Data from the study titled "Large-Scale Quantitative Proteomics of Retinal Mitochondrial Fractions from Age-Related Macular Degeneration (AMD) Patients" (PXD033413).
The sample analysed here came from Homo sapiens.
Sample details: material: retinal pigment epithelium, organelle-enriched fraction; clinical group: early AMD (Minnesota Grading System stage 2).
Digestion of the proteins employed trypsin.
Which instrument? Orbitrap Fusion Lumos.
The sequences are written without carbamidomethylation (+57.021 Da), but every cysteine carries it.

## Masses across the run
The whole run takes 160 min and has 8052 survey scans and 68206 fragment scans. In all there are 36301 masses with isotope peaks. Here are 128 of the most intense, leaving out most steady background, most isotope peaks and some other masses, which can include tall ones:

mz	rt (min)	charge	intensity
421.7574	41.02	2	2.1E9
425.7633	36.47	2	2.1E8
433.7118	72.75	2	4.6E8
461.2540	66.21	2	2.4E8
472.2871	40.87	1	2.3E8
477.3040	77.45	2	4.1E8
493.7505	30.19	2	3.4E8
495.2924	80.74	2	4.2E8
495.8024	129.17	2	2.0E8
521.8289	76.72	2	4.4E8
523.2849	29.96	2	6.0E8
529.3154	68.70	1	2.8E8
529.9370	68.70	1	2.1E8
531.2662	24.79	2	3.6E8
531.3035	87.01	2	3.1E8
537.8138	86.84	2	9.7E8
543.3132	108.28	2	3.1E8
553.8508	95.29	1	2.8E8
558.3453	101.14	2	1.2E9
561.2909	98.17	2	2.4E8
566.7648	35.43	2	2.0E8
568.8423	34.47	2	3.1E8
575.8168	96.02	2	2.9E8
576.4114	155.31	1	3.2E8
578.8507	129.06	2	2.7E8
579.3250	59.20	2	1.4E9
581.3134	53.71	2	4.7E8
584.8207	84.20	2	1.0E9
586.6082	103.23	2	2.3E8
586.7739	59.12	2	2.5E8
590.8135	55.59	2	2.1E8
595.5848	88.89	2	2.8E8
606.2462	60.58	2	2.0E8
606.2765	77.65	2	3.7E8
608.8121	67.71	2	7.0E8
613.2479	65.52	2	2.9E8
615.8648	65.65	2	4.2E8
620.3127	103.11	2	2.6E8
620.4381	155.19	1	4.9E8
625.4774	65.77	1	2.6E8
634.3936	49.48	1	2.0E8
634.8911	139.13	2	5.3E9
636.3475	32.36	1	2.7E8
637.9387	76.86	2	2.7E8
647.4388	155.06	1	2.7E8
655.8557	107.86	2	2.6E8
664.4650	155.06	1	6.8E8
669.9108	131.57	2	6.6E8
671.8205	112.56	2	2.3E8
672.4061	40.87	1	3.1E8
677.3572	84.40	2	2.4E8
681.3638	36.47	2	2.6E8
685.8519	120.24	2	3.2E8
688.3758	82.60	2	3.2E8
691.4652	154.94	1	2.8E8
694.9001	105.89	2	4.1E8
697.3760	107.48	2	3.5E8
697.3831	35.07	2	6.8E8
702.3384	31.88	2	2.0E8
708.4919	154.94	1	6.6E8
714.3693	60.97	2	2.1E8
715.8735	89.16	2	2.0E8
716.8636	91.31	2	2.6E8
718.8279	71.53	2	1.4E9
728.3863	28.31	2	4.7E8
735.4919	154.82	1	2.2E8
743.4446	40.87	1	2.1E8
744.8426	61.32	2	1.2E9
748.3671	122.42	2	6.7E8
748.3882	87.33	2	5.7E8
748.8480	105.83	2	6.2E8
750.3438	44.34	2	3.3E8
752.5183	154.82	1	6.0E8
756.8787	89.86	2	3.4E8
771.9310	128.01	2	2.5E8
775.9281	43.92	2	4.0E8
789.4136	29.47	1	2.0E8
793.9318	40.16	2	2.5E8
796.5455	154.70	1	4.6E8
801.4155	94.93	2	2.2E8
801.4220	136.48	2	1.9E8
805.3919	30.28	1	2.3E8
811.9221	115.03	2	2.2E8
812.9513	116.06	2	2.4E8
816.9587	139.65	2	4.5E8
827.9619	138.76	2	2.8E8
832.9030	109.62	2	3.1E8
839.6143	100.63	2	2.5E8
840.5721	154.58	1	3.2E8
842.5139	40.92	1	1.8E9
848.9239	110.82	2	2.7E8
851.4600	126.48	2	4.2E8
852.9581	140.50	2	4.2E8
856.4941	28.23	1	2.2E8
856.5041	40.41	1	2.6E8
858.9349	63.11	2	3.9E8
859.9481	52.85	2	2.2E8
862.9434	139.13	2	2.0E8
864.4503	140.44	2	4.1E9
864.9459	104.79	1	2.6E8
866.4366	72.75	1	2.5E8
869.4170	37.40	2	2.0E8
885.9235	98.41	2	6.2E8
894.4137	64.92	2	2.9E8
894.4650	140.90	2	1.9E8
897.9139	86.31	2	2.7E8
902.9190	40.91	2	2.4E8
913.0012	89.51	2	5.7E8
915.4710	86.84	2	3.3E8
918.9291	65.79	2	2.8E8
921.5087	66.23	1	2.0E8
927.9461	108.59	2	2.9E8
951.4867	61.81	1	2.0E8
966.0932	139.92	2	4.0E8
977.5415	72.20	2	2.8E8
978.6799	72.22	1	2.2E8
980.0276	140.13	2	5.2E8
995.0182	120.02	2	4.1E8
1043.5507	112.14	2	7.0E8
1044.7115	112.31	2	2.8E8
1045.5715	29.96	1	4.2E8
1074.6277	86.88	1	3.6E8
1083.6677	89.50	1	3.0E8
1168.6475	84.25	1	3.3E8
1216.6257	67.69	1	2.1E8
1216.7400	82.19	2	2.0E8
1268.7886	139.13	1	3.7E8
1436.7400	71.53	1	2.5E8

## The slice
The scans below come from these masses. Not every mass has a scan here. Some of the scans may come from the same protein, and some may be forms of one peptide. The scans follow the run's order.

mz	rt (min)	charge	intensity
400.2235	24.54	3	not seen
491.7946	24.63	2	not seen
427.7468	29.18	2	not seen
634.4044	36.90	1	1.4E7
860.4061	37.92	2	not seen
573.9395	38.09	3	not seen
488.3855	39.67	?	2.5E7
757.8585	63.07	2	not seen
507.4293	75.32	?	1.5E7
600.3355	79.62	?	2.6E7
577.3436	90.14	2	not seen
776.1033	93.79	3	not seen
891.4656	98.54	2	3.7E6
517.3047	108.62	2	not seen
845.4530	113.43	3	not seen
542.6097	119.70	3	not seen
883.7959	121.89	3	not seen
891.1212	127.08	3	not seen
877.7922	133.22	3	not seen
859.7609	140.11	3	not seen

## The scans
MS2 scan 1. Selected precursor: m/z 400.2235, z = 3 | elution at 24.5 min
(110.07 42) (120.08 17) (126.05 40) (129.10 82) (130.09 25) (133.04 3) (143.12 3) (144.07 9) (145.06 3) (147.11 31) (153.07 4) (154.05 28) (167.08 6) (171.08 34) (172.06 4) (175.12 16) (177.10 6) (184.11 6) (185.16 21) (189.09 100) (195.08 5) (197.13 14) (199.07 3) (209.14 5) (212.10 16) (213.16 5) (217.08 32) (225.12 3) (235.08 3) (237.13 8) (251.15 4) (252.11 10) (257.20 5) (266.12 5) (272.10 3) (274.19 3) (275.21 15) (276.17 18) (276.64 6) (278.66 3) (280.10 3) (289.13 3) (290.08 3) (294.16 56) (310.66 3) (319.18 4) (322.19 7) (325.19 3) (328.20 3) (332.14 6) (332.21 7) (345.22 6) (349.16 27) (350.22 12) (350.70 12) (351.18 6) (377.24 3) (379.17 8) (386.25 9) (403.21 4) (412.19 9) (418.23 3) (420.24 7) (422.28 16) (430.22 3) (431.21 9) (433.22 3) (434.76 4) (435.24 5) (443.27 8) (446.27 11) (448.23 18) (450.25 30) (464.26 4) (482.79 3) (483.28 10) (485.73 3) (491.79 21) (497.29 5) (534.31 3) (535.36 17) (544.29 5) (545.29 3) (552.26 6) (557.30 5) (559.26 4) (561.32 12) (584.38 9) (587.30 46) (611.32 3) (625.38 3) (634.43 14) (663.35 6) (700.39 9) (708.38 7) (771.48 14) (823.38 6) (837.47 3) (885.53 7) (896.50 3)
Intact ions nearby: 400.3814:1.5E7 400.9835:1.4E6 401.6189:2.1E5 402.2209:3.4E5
Peptide call: SEPNHVIFKK, high, 99%
From: S-arrestin (SAG, P10523)
Explained peaks: 110.07 (immonium H), 120.08 (immonium F), 129.10 (y1-H2O+), 130.09 (y1-NH3+), 147.11 (y1+), 189.09 (a2+), 199.07 (b2-H2O+), 217.08 (b2+), 257.20 (y2-H2O+), 275.21 (y2+), 328.20 (y8+++), 349.16 (int(PNH)), 350.22 (int(HVI)), 351.18 (int(NHV)), 386.25 (y6++), 422.28 (y3+), 434.76 (y7-NH3++), 443.27 (y7++), 448.23 (int(PNHV)), 464.26 (int(NHVI)), 483.28 (y8-NH3++), 491.79 (y8++), 497.29 (int(HVIF)), 535.36 (y4+), 561.32 (int(PNHVI)), 634.43 (y5+), 708.38 (int(PNHVIF)), 771.48 (y6+), 885.53 (y7+)

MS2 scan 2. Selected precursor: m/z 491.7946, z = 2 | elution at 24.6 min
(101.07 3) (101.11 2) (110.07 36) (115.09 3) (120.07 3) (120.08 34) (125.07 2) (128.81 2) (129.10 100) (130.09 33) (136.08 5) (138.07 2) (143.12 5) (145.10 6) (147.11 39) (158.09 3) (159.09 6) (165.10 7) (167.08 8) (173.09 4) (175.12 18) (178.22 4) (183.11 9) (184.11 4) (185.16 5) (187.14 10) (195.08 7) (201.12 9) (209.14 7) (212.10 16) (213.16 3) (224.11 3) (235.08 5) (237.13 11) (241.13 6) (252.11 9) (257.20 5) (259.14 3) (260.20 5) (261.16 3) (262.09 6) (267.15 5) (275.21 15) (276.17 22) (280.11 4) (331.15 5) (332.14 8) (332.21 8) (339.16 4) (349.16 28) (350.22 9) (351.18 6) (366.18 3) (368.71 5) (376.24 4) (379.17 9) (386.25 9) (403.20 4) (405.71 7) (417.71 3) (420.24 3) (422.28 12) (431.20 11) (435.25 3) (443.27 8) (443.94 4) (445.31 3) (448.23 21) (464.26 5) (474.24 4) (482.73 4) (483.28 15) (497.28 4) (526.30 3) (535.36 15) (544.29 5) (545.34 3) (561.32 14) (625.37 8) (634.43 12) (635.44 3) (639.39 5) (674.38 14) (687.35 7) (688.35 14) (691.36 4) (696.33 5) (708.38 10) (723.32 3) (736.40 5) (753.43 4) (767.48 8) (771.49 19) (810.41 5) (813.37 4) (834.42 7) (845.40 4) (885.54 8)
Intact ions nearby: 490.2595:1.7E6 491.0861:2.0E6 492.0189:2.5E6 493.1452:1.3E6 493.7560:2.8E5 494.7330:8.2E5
Relative to scan 1, the neutral mass is about 216.07 Da lighter. The peaks in common include that scan's y2+, y3+, y4+, y5+, y6+, y6++, y7+ and y7++.
Peptide call: PNHVIFKK, high, 99%
From: S-arrestin (SAG, P10523)
Explained peaks: 101.11 (immonium K), 110.07 (immonium H), 120.08 (immonium F), 129.10 (y1-H2O+), 130.09 (y1-NH3+), 147.11 (y1+), 184.11 (a2+), 185.16 (int(VI-CO)), 195.08 (b2-NH3+), 209.14 (int(HV-CO)), 212.10 (b2+), 213.16 (int(VI)), 224.11 (int(NH-CO)), 237.13 (int(HV)), 252.11 (int(NH)), 257.20 (y2-H2O+), 275.21 (y2+), 276.17 (int(FK)), 331.15 (b3-H2O+), 332.14 (b3-NH3+), 349.16 (b3+), 350.22 (int(HVI)), 351.18 (int(NHV)), 386.25 (y6++), 420.24 (a4+), 422.28 (y3+), 431.20 (b4-NH3+), 443.27 (y7++), 448.23 (b4+), 483.28 (prec-NH3++), 535.36 (y4+), 544.29 (b5-NH3+), 561.32 (b5+), 634.43 (y5+), 691.36 (b6-NH3+), 708.38 (b6+), 771.49 (y6+), 885.54 (y7+)

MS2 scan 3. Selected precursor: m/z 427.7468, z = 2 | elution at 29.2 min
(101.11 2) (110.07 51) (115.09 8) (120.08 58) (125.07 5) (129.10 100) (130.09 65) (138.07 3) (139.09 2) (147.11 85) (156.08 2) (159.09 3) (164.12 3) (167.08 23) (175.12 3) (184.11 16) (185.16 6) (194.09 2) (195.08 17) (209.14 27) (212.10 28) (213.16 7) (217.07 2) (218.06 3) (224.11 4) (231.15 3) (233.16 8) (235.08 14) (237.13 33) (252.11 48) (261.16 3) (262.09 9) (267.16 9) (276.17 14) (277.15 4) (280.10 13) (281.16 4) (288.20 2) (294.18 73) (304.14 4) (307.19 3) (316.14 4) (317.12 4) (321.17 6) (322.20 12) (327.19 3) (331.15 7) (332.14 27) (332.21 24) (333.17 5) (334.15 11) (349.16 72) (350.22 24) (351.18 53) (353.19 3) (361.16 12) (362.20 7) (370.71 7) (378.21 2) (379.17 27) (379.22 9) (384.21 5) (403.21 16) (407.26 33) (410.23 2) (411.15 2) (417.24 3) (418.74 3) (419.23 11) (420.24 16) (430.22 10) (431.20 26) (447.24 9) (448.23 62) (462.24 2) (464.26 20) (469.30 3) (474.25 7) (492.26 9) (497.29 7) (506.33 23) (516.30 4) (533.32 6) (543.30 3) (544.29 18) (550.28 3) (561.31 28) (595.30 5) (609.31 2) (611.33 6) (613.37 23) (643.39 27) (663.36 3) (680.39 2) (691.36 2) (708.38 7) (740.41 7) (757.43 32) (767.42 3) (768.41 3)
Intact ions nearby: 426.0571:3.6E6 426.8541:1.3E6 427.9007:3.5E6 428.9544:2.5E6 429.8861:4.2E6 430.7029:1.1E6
Compared with scan 2, this peptide measures about 128.10 Da lighter. The peaks in common include scan 2's b2+, b3+, b4+, b5+, b6+ and y1+. Shifted by that mass, divided by the ion's charge: scan 2's y3+ to 294.18 (y2+ here), y4+ to 407.26 (y3+ here), y5+ to 506.33 (y4+ here), y6+ to 643.39 (y5+ here), y6++ to 322.20 (y5++ here).
Peptide call: PNHVIFK, high, 99%
From: S-arrestin (SAG, P10523)
Explained peaks: 101.11 (immonium K), 110.07 (immonium H), 120.08 (immonium F), 129.10 (y1-H2O+), 130.09 (y1-NH3+), 147.11 (y1+), 184.11 (a2+), 185.16 (int(VI-CO)), 194.09 (b2-H2O+), 195.08 (b2-NH3+), 209.14 (int(HV-CO)), 212.10 (b2+), 213.16 (int(VI)), 224.11 (int(NH-CO)), 233.16 (int(IF-CO)), 237.13 (int(HV)), 252.11 (int(NH)), 261.16 (int(IF)), 276.17 (y2-H2O+), 277.15 (y2-NH3+), 281.16 (b5++), 294.18 (y2+), 321.17 (a3+), 322.20 (y5++), 331.15 (b3-H2O+), 332.14 (b3-NH3+), 349.16 (b3+), 350.22 (int(HVI)), 351.18 (int(NHV)), 370.71 (y6-NH3++), 379.22 (y6++), 407.26 (y3+), 418.74 (prec-H2O++), 419.23 (prec-NH3++), 420.24 (a4+), 430.22 (b4-H2O+), 431.20 (b4-NH3+), 448.23 (b4+), 464.26 (int(NHVI)), 497.29 (int(HVIF)), 506.33 (y4+), 533.32 (a5+), 543.30 (b5-H2O+), 544.29 (b5-NH3+), 561.31 (b5+), 643.39 (y5+), 680.39 (a6+), 691.36 (b6-NH3+), 708.38 (b6+), 740.41 (y6-NH3+), 757.43 (y6+)

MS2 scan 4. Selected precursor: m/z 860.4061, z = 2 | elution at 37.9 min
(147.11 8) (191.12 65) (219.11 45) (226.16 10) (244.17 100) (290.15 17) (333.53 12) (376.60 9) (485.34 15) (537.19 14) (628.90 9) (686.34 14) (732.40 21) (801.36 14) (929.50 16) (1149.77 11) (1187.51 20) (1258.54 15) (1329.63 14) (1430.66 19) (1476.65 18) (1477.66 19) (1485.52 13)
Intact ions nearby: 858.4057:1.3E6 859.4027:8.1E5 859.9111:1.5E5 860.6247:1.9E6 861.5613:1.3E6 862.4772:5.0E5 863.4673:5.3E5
Peptide call: AFATD(-h2o)STDAEEDKIPK, very low, 15%; alternatively AFATDSTD(-h2o)AEEDKIPK, very low, 10%; alternatively AFATDST(-h2o)DAEEDKIPK, very low, 5%; alternatively none of these, medium, 70%
Same sequence; the site is what is uncertain.
From: S-arrestin (SAG, P10523), if the peptide is right
Explained peaks for the leading candidate: 147.11 (y1+), 191.12 (a2+), 219.11 (b2+), 226.16 (y2-H2O+), 244.17 (y2+), 290.15 (b3+), 485.34 (y4+), 929.50 (y8+), 1329.63 (y12+), 1430.66 (y13+), 1476.65 (b14+), 1477.66 (b14+ isotope)

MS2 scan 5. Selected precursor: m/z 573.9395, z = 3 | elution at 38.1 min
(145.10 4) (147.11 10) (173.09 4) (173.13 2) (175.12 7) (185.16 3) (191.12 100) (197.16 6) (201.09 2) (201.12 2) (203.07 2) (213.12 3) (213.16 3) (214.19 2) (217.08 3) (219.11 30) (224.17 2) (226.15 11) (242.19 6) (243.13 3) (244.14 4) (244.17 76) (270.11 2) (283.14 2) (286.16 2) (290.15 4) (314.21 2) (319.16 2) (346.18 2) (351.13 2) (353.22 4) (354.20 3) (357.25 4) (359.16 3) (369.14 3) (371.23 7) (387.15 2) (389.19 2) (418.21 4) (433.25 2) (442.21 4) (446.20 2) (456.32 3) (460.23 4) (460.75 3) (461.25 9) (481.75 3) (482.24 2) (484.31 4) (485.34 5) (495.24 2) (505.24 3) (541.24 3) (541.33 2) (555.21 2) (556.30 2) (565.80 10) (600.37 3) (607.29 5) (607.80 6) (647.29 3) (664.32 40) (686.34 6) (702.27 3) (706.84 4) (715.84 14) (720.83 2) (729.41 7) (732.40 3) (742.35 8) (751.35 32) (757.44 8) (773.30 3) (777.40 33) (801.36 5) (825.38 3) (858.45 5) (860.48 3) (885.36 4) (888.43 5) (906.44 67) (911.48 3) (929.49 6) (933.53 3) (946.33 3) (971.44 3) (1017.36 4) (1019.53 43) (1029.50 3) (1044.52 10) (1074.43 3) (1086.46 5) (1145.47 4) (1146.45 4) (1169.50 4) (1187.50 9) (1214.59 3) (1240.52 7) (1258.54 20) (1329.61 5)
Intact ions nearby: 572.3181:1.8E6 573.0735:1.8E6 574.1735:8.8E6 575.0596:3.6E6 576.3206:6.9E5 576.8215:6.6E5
Peptide call: AFATDST(-h2o)DAEEDKIPK, low, 45%; alternatively AFATDS(-h2o)TDAEEDKIPK, very low, 35%; alternatively AFATD(-h2o)STDAEEDKIPK, very low, 5%; alternatively none of these, very low, 15%
Same sequence; the site is what is uncertain.
From: S-arrestin (SAG, P10523)
Explained peaks for the leading candidate: 145.10 (int(AT-CO)), 147.11 (y1+), 173.09 (int(AT)), 191.12 (a2+), 201.09 (int(AE)), 203.07 (int(DS)), 217.08 (int(TD)), 219.11 (b2+), 226.15 (y2-H2O+), 242.19 (int(KI)), 244.17 (y2+), 270.11 (int(T(-h2o)DA)), 290.15 (b3+), 357.25 (y3+), 387.15 (int(TDST(-h2o))), 485.34 (y4+), 600.37 (y5+), 607.80 (y11++), 706.84 (y13-H2O++), 715.84 (y13++), 729.41 (y6+), 742.35 (y14-H2O++), 751.35 (y14++), 773.30 (b8-H2O+), 858.45 (y7+), 911.48 (y8-H2O+), 929.49 (y8+), 1044.52 (y9+), 1214.59 (y11+), 1329.61 (y12+)

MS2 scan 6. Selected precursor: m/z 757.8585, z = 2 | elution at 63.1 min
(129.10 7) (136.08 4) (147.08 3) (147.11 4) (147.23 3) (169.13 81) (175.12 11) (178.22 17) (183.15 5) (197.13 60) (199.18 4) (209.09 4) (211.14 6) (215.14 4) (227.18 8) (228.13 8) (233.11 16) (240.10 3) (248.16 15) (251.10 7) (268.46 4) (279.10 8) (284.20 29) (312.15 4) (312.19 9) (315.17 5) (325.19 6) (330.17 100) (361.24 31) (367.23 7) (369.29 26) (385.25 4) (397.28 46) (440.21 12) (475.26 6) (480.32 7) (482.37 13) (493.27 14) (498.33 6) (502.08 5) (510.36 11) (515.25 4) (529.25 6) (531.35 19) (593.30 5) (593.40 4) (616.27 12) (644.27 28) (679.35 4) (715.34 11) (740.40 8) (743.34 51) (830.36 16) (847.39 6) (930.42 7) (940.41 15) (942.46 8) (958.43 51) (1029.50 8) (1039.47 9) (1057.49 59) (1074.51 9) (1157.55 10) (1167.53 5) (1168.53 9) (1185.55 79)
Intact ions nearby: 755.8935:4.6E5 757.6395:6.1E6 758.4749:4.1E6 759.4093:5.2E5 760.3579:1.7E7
Peptide call: DYIDHVSQVQPVD, high, 99%
From: S-arrestin (SAG, P10523)
Explained peaks: 136.08 (immonium Y), 169.13 (int(PV-CO)), 197.13 (int(PV)), 228.13 (int(QV)), 233.11 (y2+), 251.10 (a2+), 279.10 (b2+), 312.15 (y3-H2O+), 315.17 (int(VSQ)), 325.19 (int(VQP)), 330.17 (y3+), 440.21 (y4-H2O+), 529.25 (b9++), 616.27 (a5+), 644.27 (b5+), 715.34 (a6+), 743.34 (b6+), 830.36 (b7+), 940.41 (b8-H2O+), 958.43 (b8+), 1029.50 (a9+), 1057.49 (b9+), 1168.53 (b10-NH3+), 1185.55 (b10+)

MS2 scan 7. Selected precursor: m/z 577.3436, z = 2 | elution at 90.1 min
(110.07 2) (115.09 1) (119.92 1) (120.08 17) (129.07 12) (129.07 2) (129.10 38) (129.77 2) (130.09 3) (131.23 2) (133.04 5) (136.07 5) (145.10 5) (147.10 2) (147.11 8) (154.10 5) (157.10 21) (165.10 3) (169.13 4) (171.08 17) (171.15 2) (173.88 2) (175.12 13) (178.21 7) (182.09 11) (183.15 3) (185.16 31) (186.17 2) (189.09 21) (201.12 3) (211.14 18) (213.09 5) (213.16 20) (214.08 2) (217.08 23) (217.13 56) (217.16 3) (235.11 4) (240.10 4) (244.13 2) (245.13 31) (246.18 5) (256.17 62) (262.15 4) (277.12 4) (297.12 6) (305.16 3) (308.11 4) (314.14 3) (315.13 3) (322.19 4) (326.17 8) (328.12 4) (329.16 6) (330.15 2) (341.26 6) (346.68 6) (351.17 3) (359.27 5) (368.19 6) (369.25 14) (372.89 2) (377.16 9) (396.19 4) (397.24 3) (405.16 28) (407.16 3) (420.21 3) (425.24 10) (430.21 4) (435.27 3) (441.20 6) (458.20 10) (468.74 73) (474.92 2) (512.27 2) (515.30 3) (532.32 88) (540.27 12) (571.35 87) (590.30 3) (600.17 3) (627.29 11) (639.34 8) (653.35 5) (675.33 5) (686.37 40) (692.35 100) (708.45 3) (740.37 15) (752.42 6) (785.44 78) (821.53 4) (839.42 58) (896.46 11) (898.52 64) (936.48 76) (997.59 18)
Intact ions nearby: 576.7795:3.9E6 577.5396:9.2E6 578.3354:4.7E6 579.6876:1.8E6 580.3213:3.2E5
Peptide call: GVVLVDPDLVK, high, 99%
From: S-arrestin (SAG, P10523)
Explained peaks: 129.10 (a2+), 130.09 (y1-NH3+), 147.11 (y1+), 157.10 (b2+), 246.18 (y2+), 256.17 (b3+), 326.17 (int(PDL)), 328.12 (int(DPD)), 341.26 (y3-H2O+), 359.27 (y3+), 369.25 (b4+), 425.24 (int(LVDP)), 441.20 (int(DPDL)), 571.35 (y5+), 686.37 (y6+), 785.44 (y7+), 898.52 (y8+), 997.59 (y9+)

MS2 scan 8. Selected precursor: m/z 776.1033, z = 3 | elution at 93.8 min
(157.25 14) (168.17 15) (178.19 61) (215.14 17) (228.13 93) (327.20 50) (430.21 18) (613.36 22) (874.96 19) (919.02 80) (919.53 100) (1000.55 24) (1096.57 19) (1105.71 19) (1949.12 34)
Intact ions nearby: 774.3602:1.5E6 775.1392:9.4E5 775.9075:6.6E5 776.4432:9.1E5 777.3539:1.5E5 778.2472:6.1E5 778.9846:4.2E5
Peptide call: VQVYPPVGAASTPTKLQESLLK, low, 60%; alternatively none of these, low, 40%
From: S-arrestin (SAG, P10523), if the peptide is right
Explained peaks: 228.13 (b2+), 327.20 (b3+), 919.02 (y18++), 919.53 (y18++ isotope), 1000.55 (y19++)

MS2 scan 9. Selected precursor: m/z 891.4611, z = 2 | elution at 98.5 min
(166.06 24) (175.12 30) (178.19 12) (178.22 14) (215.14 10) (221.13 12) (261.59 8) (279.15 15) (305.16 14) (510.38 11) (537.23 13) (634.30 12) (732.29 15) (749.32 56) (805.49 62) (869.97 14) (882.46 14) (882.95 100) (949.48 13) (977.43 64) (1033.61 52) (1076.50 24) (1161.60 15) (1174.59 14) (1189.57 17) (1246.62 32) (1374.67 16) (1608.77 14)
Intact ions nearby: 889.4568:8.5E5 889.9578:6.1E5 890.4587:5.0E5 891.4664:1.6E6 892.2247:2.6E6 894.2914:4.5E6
Peptide call: RYGQEDIDVIGLTFR, high, 99%
From: S-arrestin (SAG, P10523)
Explained peaks: 175.12 (y1+), 215.14 (int(LT)), 305.16 (y2-NH3+), 634.30 (b5+), 732.29 (b6-NH3+), 749.32 (b6+), 805.49 (y7+), 882.46 (prec-H2O++), 882.95 (prec-NH3++), 977.43 (b8+), 1033.61 (y9+), 1076.50 (b9+), 1189.57 (b10+), 1246.62 (b11+)

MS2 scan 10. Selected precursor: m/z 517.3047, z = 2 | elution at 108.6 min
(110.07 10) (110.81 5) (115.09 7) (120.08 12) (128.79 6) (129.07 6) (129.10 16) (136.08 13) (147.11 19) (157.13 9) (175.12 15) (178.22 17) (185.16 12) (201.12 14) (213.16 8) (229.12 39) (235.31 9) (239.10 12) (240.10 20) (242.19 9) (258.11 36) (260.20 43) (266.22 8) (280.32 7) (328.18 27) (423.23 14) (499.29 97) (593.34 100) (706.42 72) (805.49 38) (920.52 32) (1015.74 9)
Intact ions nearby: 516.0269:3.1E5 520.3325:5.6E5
Against scan 9, the neutral mass is about 748.31 Da lighter. Shared peaks include that scan's y1+ and y7+. Shifted by that mass: that scan's b8+ to 229.12 (b2+ here), b9+ to 328.18 (b3+ here).
Peptide call: IDVIGLTFR, fairly high, 85%; alternatively LDVLGLTFR, very low, 15%
The sequence fits with Ile and with Leu.
From: S-arrestin (SAG, P10523) (or a close relative)
Explained peaks for the leading candidate: 120.08 (immonium F), 175.12 (y1+), 185.16 (int(VI-CO)), 201.12 (a2+), 213.16 (int(VI)), 229.12 (b2+), 328.18 (b3+), 423.23 (y3+), 593.34 (y5+), 706.42 (y6+), 805.49 (y7+), 920.52 (y8+)

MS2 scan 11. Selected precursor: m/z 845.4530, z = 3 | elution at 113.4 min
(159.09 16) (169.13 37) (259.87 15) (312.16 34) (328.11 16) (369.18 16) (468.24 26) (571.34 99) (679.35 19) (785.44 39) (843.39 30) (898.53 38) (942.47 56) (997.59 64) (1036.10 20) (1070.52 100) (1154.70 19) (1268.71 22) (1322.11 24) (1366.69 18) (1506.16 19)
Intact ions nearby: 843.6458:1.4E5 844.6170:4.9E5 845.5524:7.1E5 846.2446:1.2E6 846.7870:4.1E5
Against scan 7, the neutral mass is about 1380.66 Da heavier. Recurring here: that scan's y5+, y7+, y8+ and y9+.
Peptide call: YIDHVSQVQPVDGVVLVDPDLVK, fairly high, 90%
From: S-arrestin (SAG, P10523)
Explained peaks: 312.16 (int(PVD)), 328.11 (int(DPD)), 571.34 (y5+), 785.44 (y7+), 843.39 (b7+), 898.53 (y8+), 942.47 (b8+), 997.59 (y9+), 1070.52 (b9+), 1268.71 (y12+)

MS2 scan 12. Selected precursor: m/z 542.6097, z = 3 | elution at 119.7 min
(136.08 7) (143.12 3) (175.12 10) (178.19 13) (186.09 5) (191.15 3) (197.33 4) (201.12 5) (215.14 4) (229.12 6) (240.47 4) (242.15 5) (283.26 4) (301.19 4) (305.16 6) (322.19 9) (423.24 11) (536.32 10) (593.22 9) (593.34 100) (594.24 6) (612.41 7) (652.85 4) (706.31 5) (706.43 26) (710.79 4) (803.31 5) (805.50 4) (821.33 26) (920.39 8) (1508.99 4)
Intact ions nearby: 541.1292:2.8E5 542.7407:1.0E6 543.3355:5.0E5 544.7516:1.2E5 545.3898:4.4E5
Compared with scan 9, the neutral mass is about 156.10 Da lighter. The peaks in common include scan 9's y1+. Shifted by that mass: that scan's b6+ to 593.22 (b5+ here), b8+ to 821.33 (b7+ here).
Peptide call: YGQEDIDVIGLTFR, high, 99%
From: S-arrestin (SAG, P10523)
Explained peaks: 136.08 (immonium Y), 175.12 (y1+), 186.09 (int(GQ)), 201.12 (int(DI-CO)), 215.14 (int(LT)), 229.12 (int(DI)), 305.16 (y2-NH3+), 322.19 (y2+), 423.24 (y3+), 536.32 (y4+), 593.22 (b5+), 593.34 (y5+), 706.31 (b6+), 706.43 (y6+), 821.33 (b7+)

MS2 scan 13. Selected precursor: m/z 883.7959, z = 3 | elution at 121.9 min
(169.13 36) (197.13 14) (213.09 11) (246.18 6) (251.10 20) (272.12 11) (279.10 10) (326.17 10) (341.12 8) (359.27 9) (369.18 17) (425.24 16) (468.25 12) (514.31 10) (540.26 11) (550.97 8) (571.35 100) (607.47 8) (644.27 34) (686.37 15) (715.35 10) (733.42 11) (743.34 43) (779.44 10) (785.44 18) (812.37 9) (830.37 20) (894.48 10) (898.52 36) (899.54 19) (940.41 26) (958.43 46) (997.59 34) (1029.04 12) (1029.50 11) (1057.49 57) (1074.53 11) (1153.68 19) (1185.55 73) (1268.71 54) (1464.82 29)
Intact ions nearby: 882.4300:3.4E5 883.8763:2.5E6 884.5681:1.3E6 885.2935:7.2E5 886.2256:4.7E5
Against scan 11, this peptide measures about 115.03 Da heavier. The peaks in common include that scan's y5+, y7+, y8+, y9+ and y12+. Moved by the same mass: that scan's b7+ to 958.43 (b8+ here), b8+ to 1057.49 (b9+ here), b9+ to 1185.55 (b10+ here).
Peptide call: DYIDHVSQVQPVDGVVLVDPDLVK, high, 99%
From: S-arrestin (SAG, P10523)
Explained peaks: 169.13 (int(PV-CO)), 197.13 (int(PV)), 213.09 (int(DP)), 246.18 (y2+), 251.10 (a2+), 272.12 (int(VDG)), 279.10 (b2+), 326.17 (int(PDL)), 359.27 (y3+), 369.18 (int(PVDG)), 425.24 (int(LVDP)), 468.25 (int(PVDGV)), 571.35 (y5+), 644.27 (b5+), 686.37 (y6+), 743.34 (b6+), 785.44 (y7+), 812.37 (b7-H2O+), 830.37 (b7+), 898.52 (y8+), 940.41 (b8-H2O+), 958.43 (b8+), 997.59 (y9+), 1029.50 (a9+), 1057.49 (b9+), 1153.68 (y11+), 1185.55 (b10+), 1268.71 (y12+), 1464.82 (y14+)

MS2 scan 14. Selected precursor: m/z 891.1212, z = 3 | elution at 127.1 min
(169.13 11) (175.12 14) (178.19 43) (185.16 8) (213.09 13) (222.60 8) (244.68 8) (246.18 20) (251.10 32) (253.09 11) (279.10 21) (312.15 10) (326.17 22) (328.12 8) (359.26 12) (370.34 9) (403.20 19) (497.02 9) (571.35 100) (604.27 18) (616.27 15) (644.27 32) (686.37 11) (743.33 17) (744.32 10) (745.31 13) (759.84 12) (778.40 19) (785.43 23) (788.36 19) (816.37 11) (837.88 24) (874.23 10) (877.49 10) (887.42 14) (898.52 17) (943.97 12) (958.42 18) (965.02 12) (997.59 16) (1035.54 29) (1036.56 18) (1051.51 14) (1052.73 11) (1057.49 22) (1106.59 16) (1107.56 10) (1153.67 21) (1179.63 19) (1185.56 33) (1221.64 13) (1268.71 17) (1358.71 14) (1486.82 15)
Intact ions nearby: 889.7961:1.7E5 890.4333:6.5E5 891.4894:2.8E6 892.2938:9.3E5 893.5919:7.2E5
Compared with scan 13, this peptide measures about 21.98 Da heavier. The peaks in common include scan 13's y2+, y3+, y5+, y6+, y7+, y8+, y9+ and y11+. Moved by the same mass: that scan's y14+ to 1486.82.
Peptide call: DYIDHVSQVQPVDGVVLVDPDLVK with a sodium ion in place of a proton (+21.982 Da); the site is not settled, fairly high, 90%
From: S-arrestin (SAG, P10523)
Explained peaks: 213.09 (int(DP)), 246.18 (y2+), 251.10 (a2+), 253.09 (int(DH)), 279.10 (b2+), 312.15 (int(VDP)), 326.17 (int(PDL)), 359.26 (y3+), 571.35 (y5+), 616.27 (a5+), 644.27 (b5+), 686.37 (y6+), 743.33 (b6+), 759.84 (b13++), 785.43 (y7+), 788.36 (b14++), 837.88 (b15++), 887.42 (b16++), 898.52 (y8+), 943.97 (b17++), 958.42 (b8+), 965.02 (y18++), 997.59 (y9+), 1057.49 (b9+), 1153.67 (y11+), 1185.56 (b10+), 1486.82 (y14+)

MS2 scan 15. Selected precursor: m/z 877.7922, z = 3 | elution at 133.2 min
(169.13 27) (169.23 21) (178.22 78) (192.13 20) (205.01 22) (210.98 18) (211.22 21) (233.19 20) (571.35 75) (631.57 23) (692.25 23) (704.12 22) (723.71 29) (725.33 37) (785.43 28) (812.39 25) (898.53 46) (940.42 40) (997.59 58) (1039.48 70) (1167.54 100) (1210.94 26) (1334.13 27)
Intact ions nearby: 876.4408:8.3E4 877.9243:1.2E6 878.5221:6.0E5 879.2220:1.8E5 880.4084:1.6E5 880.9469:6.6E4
Peptide call: D(-h2o)YIDHVSQVQPVDGVVLVDPDLVK, very low, 20%; alternatively DYID(-h2o)HVSQVQPVDGVVLVDPDLVK, very low, 20%; alternatively none of these, low, 60%
Same sequence; the site is what is uncertain.
From: S-arrestin (SAG, P10523), if the peptide is right
Explained peaks for the leading candidate: 571.35 (y5+), 725.33 (b6+), 785.43 (y7+), 898.53 (y8+), 940.42 (b8+), 997.59 (y9+), 1039.48 (b9+), 1167.54 (b10+)

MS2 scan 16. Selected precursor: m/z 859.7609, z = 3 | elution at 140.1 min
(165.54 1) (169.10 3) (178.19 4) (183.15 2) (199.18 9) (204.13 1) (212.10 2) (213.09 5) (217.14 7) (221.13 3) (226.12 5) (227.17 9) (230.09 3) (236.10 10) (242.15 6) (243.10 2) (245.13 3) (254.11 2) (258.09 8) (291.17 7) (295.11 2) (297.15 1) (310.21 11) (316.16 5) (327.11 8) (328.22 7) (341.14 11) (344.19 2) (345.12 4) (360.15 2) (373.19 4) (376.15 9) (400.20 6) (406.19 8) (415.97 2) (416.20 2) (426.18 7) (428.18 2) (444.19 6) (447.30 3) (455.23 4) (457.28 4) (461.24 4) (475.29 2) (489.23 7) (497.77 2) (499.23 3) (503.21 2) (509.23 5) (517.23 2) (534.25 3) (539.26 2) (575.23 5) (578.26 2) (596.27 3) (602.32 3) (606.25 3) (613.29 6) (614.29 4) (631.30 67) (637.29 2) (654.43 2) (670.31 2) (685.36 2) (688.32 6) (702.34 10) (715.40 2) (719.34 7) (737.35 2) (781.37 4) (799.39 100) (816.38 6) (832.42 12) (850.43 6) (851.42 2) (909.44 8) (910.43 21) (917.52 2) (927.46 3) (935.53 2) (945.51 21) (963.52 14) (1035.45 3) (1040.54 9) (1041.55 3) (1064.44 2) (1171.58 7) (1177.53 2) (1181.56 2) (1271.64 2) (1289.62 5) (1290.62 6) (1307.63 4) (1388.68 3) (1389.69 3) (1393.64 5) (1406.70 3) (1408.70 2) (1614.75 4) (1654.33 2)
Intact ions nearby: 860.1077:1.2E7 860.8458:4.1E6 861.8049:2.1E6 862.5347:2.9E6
Peptide call: LLTFPDYLPCSVMLQPAPQDSGK, high, 99%
From: S-arrestin (SAG, P10523)
Explained peaks: 169.10 (int(PA)), 199.18 (a2+), 204.13 (y2+), 213.09 (int(PD)), 226.12 (int(QP)), 227.17 (b2+), 230.09 (int(PC-CO)), 242.15 (int(LQ)), 245.13 (int(FP)), 258.09 (int(PC)), 291.17 (y3+), 297.15 (int(QPA)), 310.21 (b3-H2O+), 316.16 (y6++), 327.11 (int(PCS-H2O)), 328.22 (b3+), 341.14 (int(PQD)), 345.12 (int(PCS)), 360.15 (int(FPD)), 373.19 (int(MLQ)), 376.15 (int(PDY)), 400.20 (y8++), 406.19 (y4+), 428.18 (int(PQDS)), 444.19 (int(PCSV)), 447.30 (a4+), 455.23 (y9-H2O++), 457.28 (b4-H2O+), 475.29 (b4+), 489.23 (int(PDYL)), 509.23 (int(PAPQD)), 517.23 (y5-NH3+), 534.25 (y5+), 575.23 (int(PCSVM)), 596.27 (int(PAPQDS)), 613.29 (y6-H2O+), 631.30 (y6+), 688.32 (int(PCSVML)), 702.34 (y7+), 799.39 (y8+), 832.42 (b7-H2O+), 850.43 (b7+), 909.44 (y9-H2O+), 910.43 (y9-NH3+), 927.46 (y9+), 935.53 (a8+), 945.51 (b8-H2O+), 963.52 (b8+), 1040.54 (y10+), 1171.58 (y11+), 1289.62 (b11-H2O+), 1290.62 (b11-H2O+ isotope), 1307.63 (b11+), 1388.68 (b12-H2O+), 1389.69 (b12-H2O+ isotope), 1406.70 (b12+), 1614.75 (y15+)

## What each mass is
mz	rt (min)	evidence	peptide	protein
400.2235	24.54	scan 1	SEPNHVIFKK	SAG
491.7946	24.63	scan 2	PNHVIFKK	SAG
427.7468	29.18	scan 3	PNHVIFK	SAG
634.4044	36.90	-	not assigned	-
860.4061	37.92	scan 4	AFATD(-h2o)STDAEEDKIPK (only a guess)	SAG, if the peptide is right
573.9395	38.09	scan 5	AFATDST(-h2o)DAEEDKIPK (site uncertain)	SAG
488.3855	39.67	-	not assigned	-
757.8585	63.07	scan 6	DYIDHVSQVQPVD	SAG
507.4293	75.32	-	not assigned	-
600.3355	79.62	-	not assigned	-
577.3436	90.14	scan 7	GVVLVDPDLVK	SAG
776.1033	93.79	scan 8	VQVYPPVGAASTPTKLQESLLK (uncertain)	SAG, if the peptide is right
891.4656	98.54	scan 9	RYGQEDIDVIGLTFR	SAG
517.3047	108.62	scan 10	IDVIGLTFR	SAG (or a close relative)
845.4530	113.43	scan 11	YIDHVSQVQPVDGVVLVDPDLVK	SAG
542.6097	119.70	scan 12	YGQEDIDVIGLTFR	SAG
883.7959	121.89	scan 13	DYIDHVSQVQPVDGVVLVDPDLVK	SAG
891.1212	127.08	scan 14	DYIDHVSQVQPVDGVVLVDPDLVK with a sodium ion in place of a proton (+21.982 Da); the site is not settled	SAG
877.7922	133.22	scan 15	D(-h2o)YIDHVSQVQPVDGVVLVDPDLVK (only a guess)	SAG, if the peptide is right
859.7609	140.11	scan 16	LLTFPDYLPCSVMLQPAPQDSGK	SAG

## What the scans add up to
- Scans 1, 2, 3, 5, 6, 7, 9, 10, 11, 12, 13, 14 and 16: 12 peptides of S-arrestin (SAG, P10523). These scans cover residues 10-19, 34-57, 70-84, 123-145 and 155-170 of its 405 residues. 1 of the peptides could also come from a close relative. Scans 4, 8 and 15 may belong here too.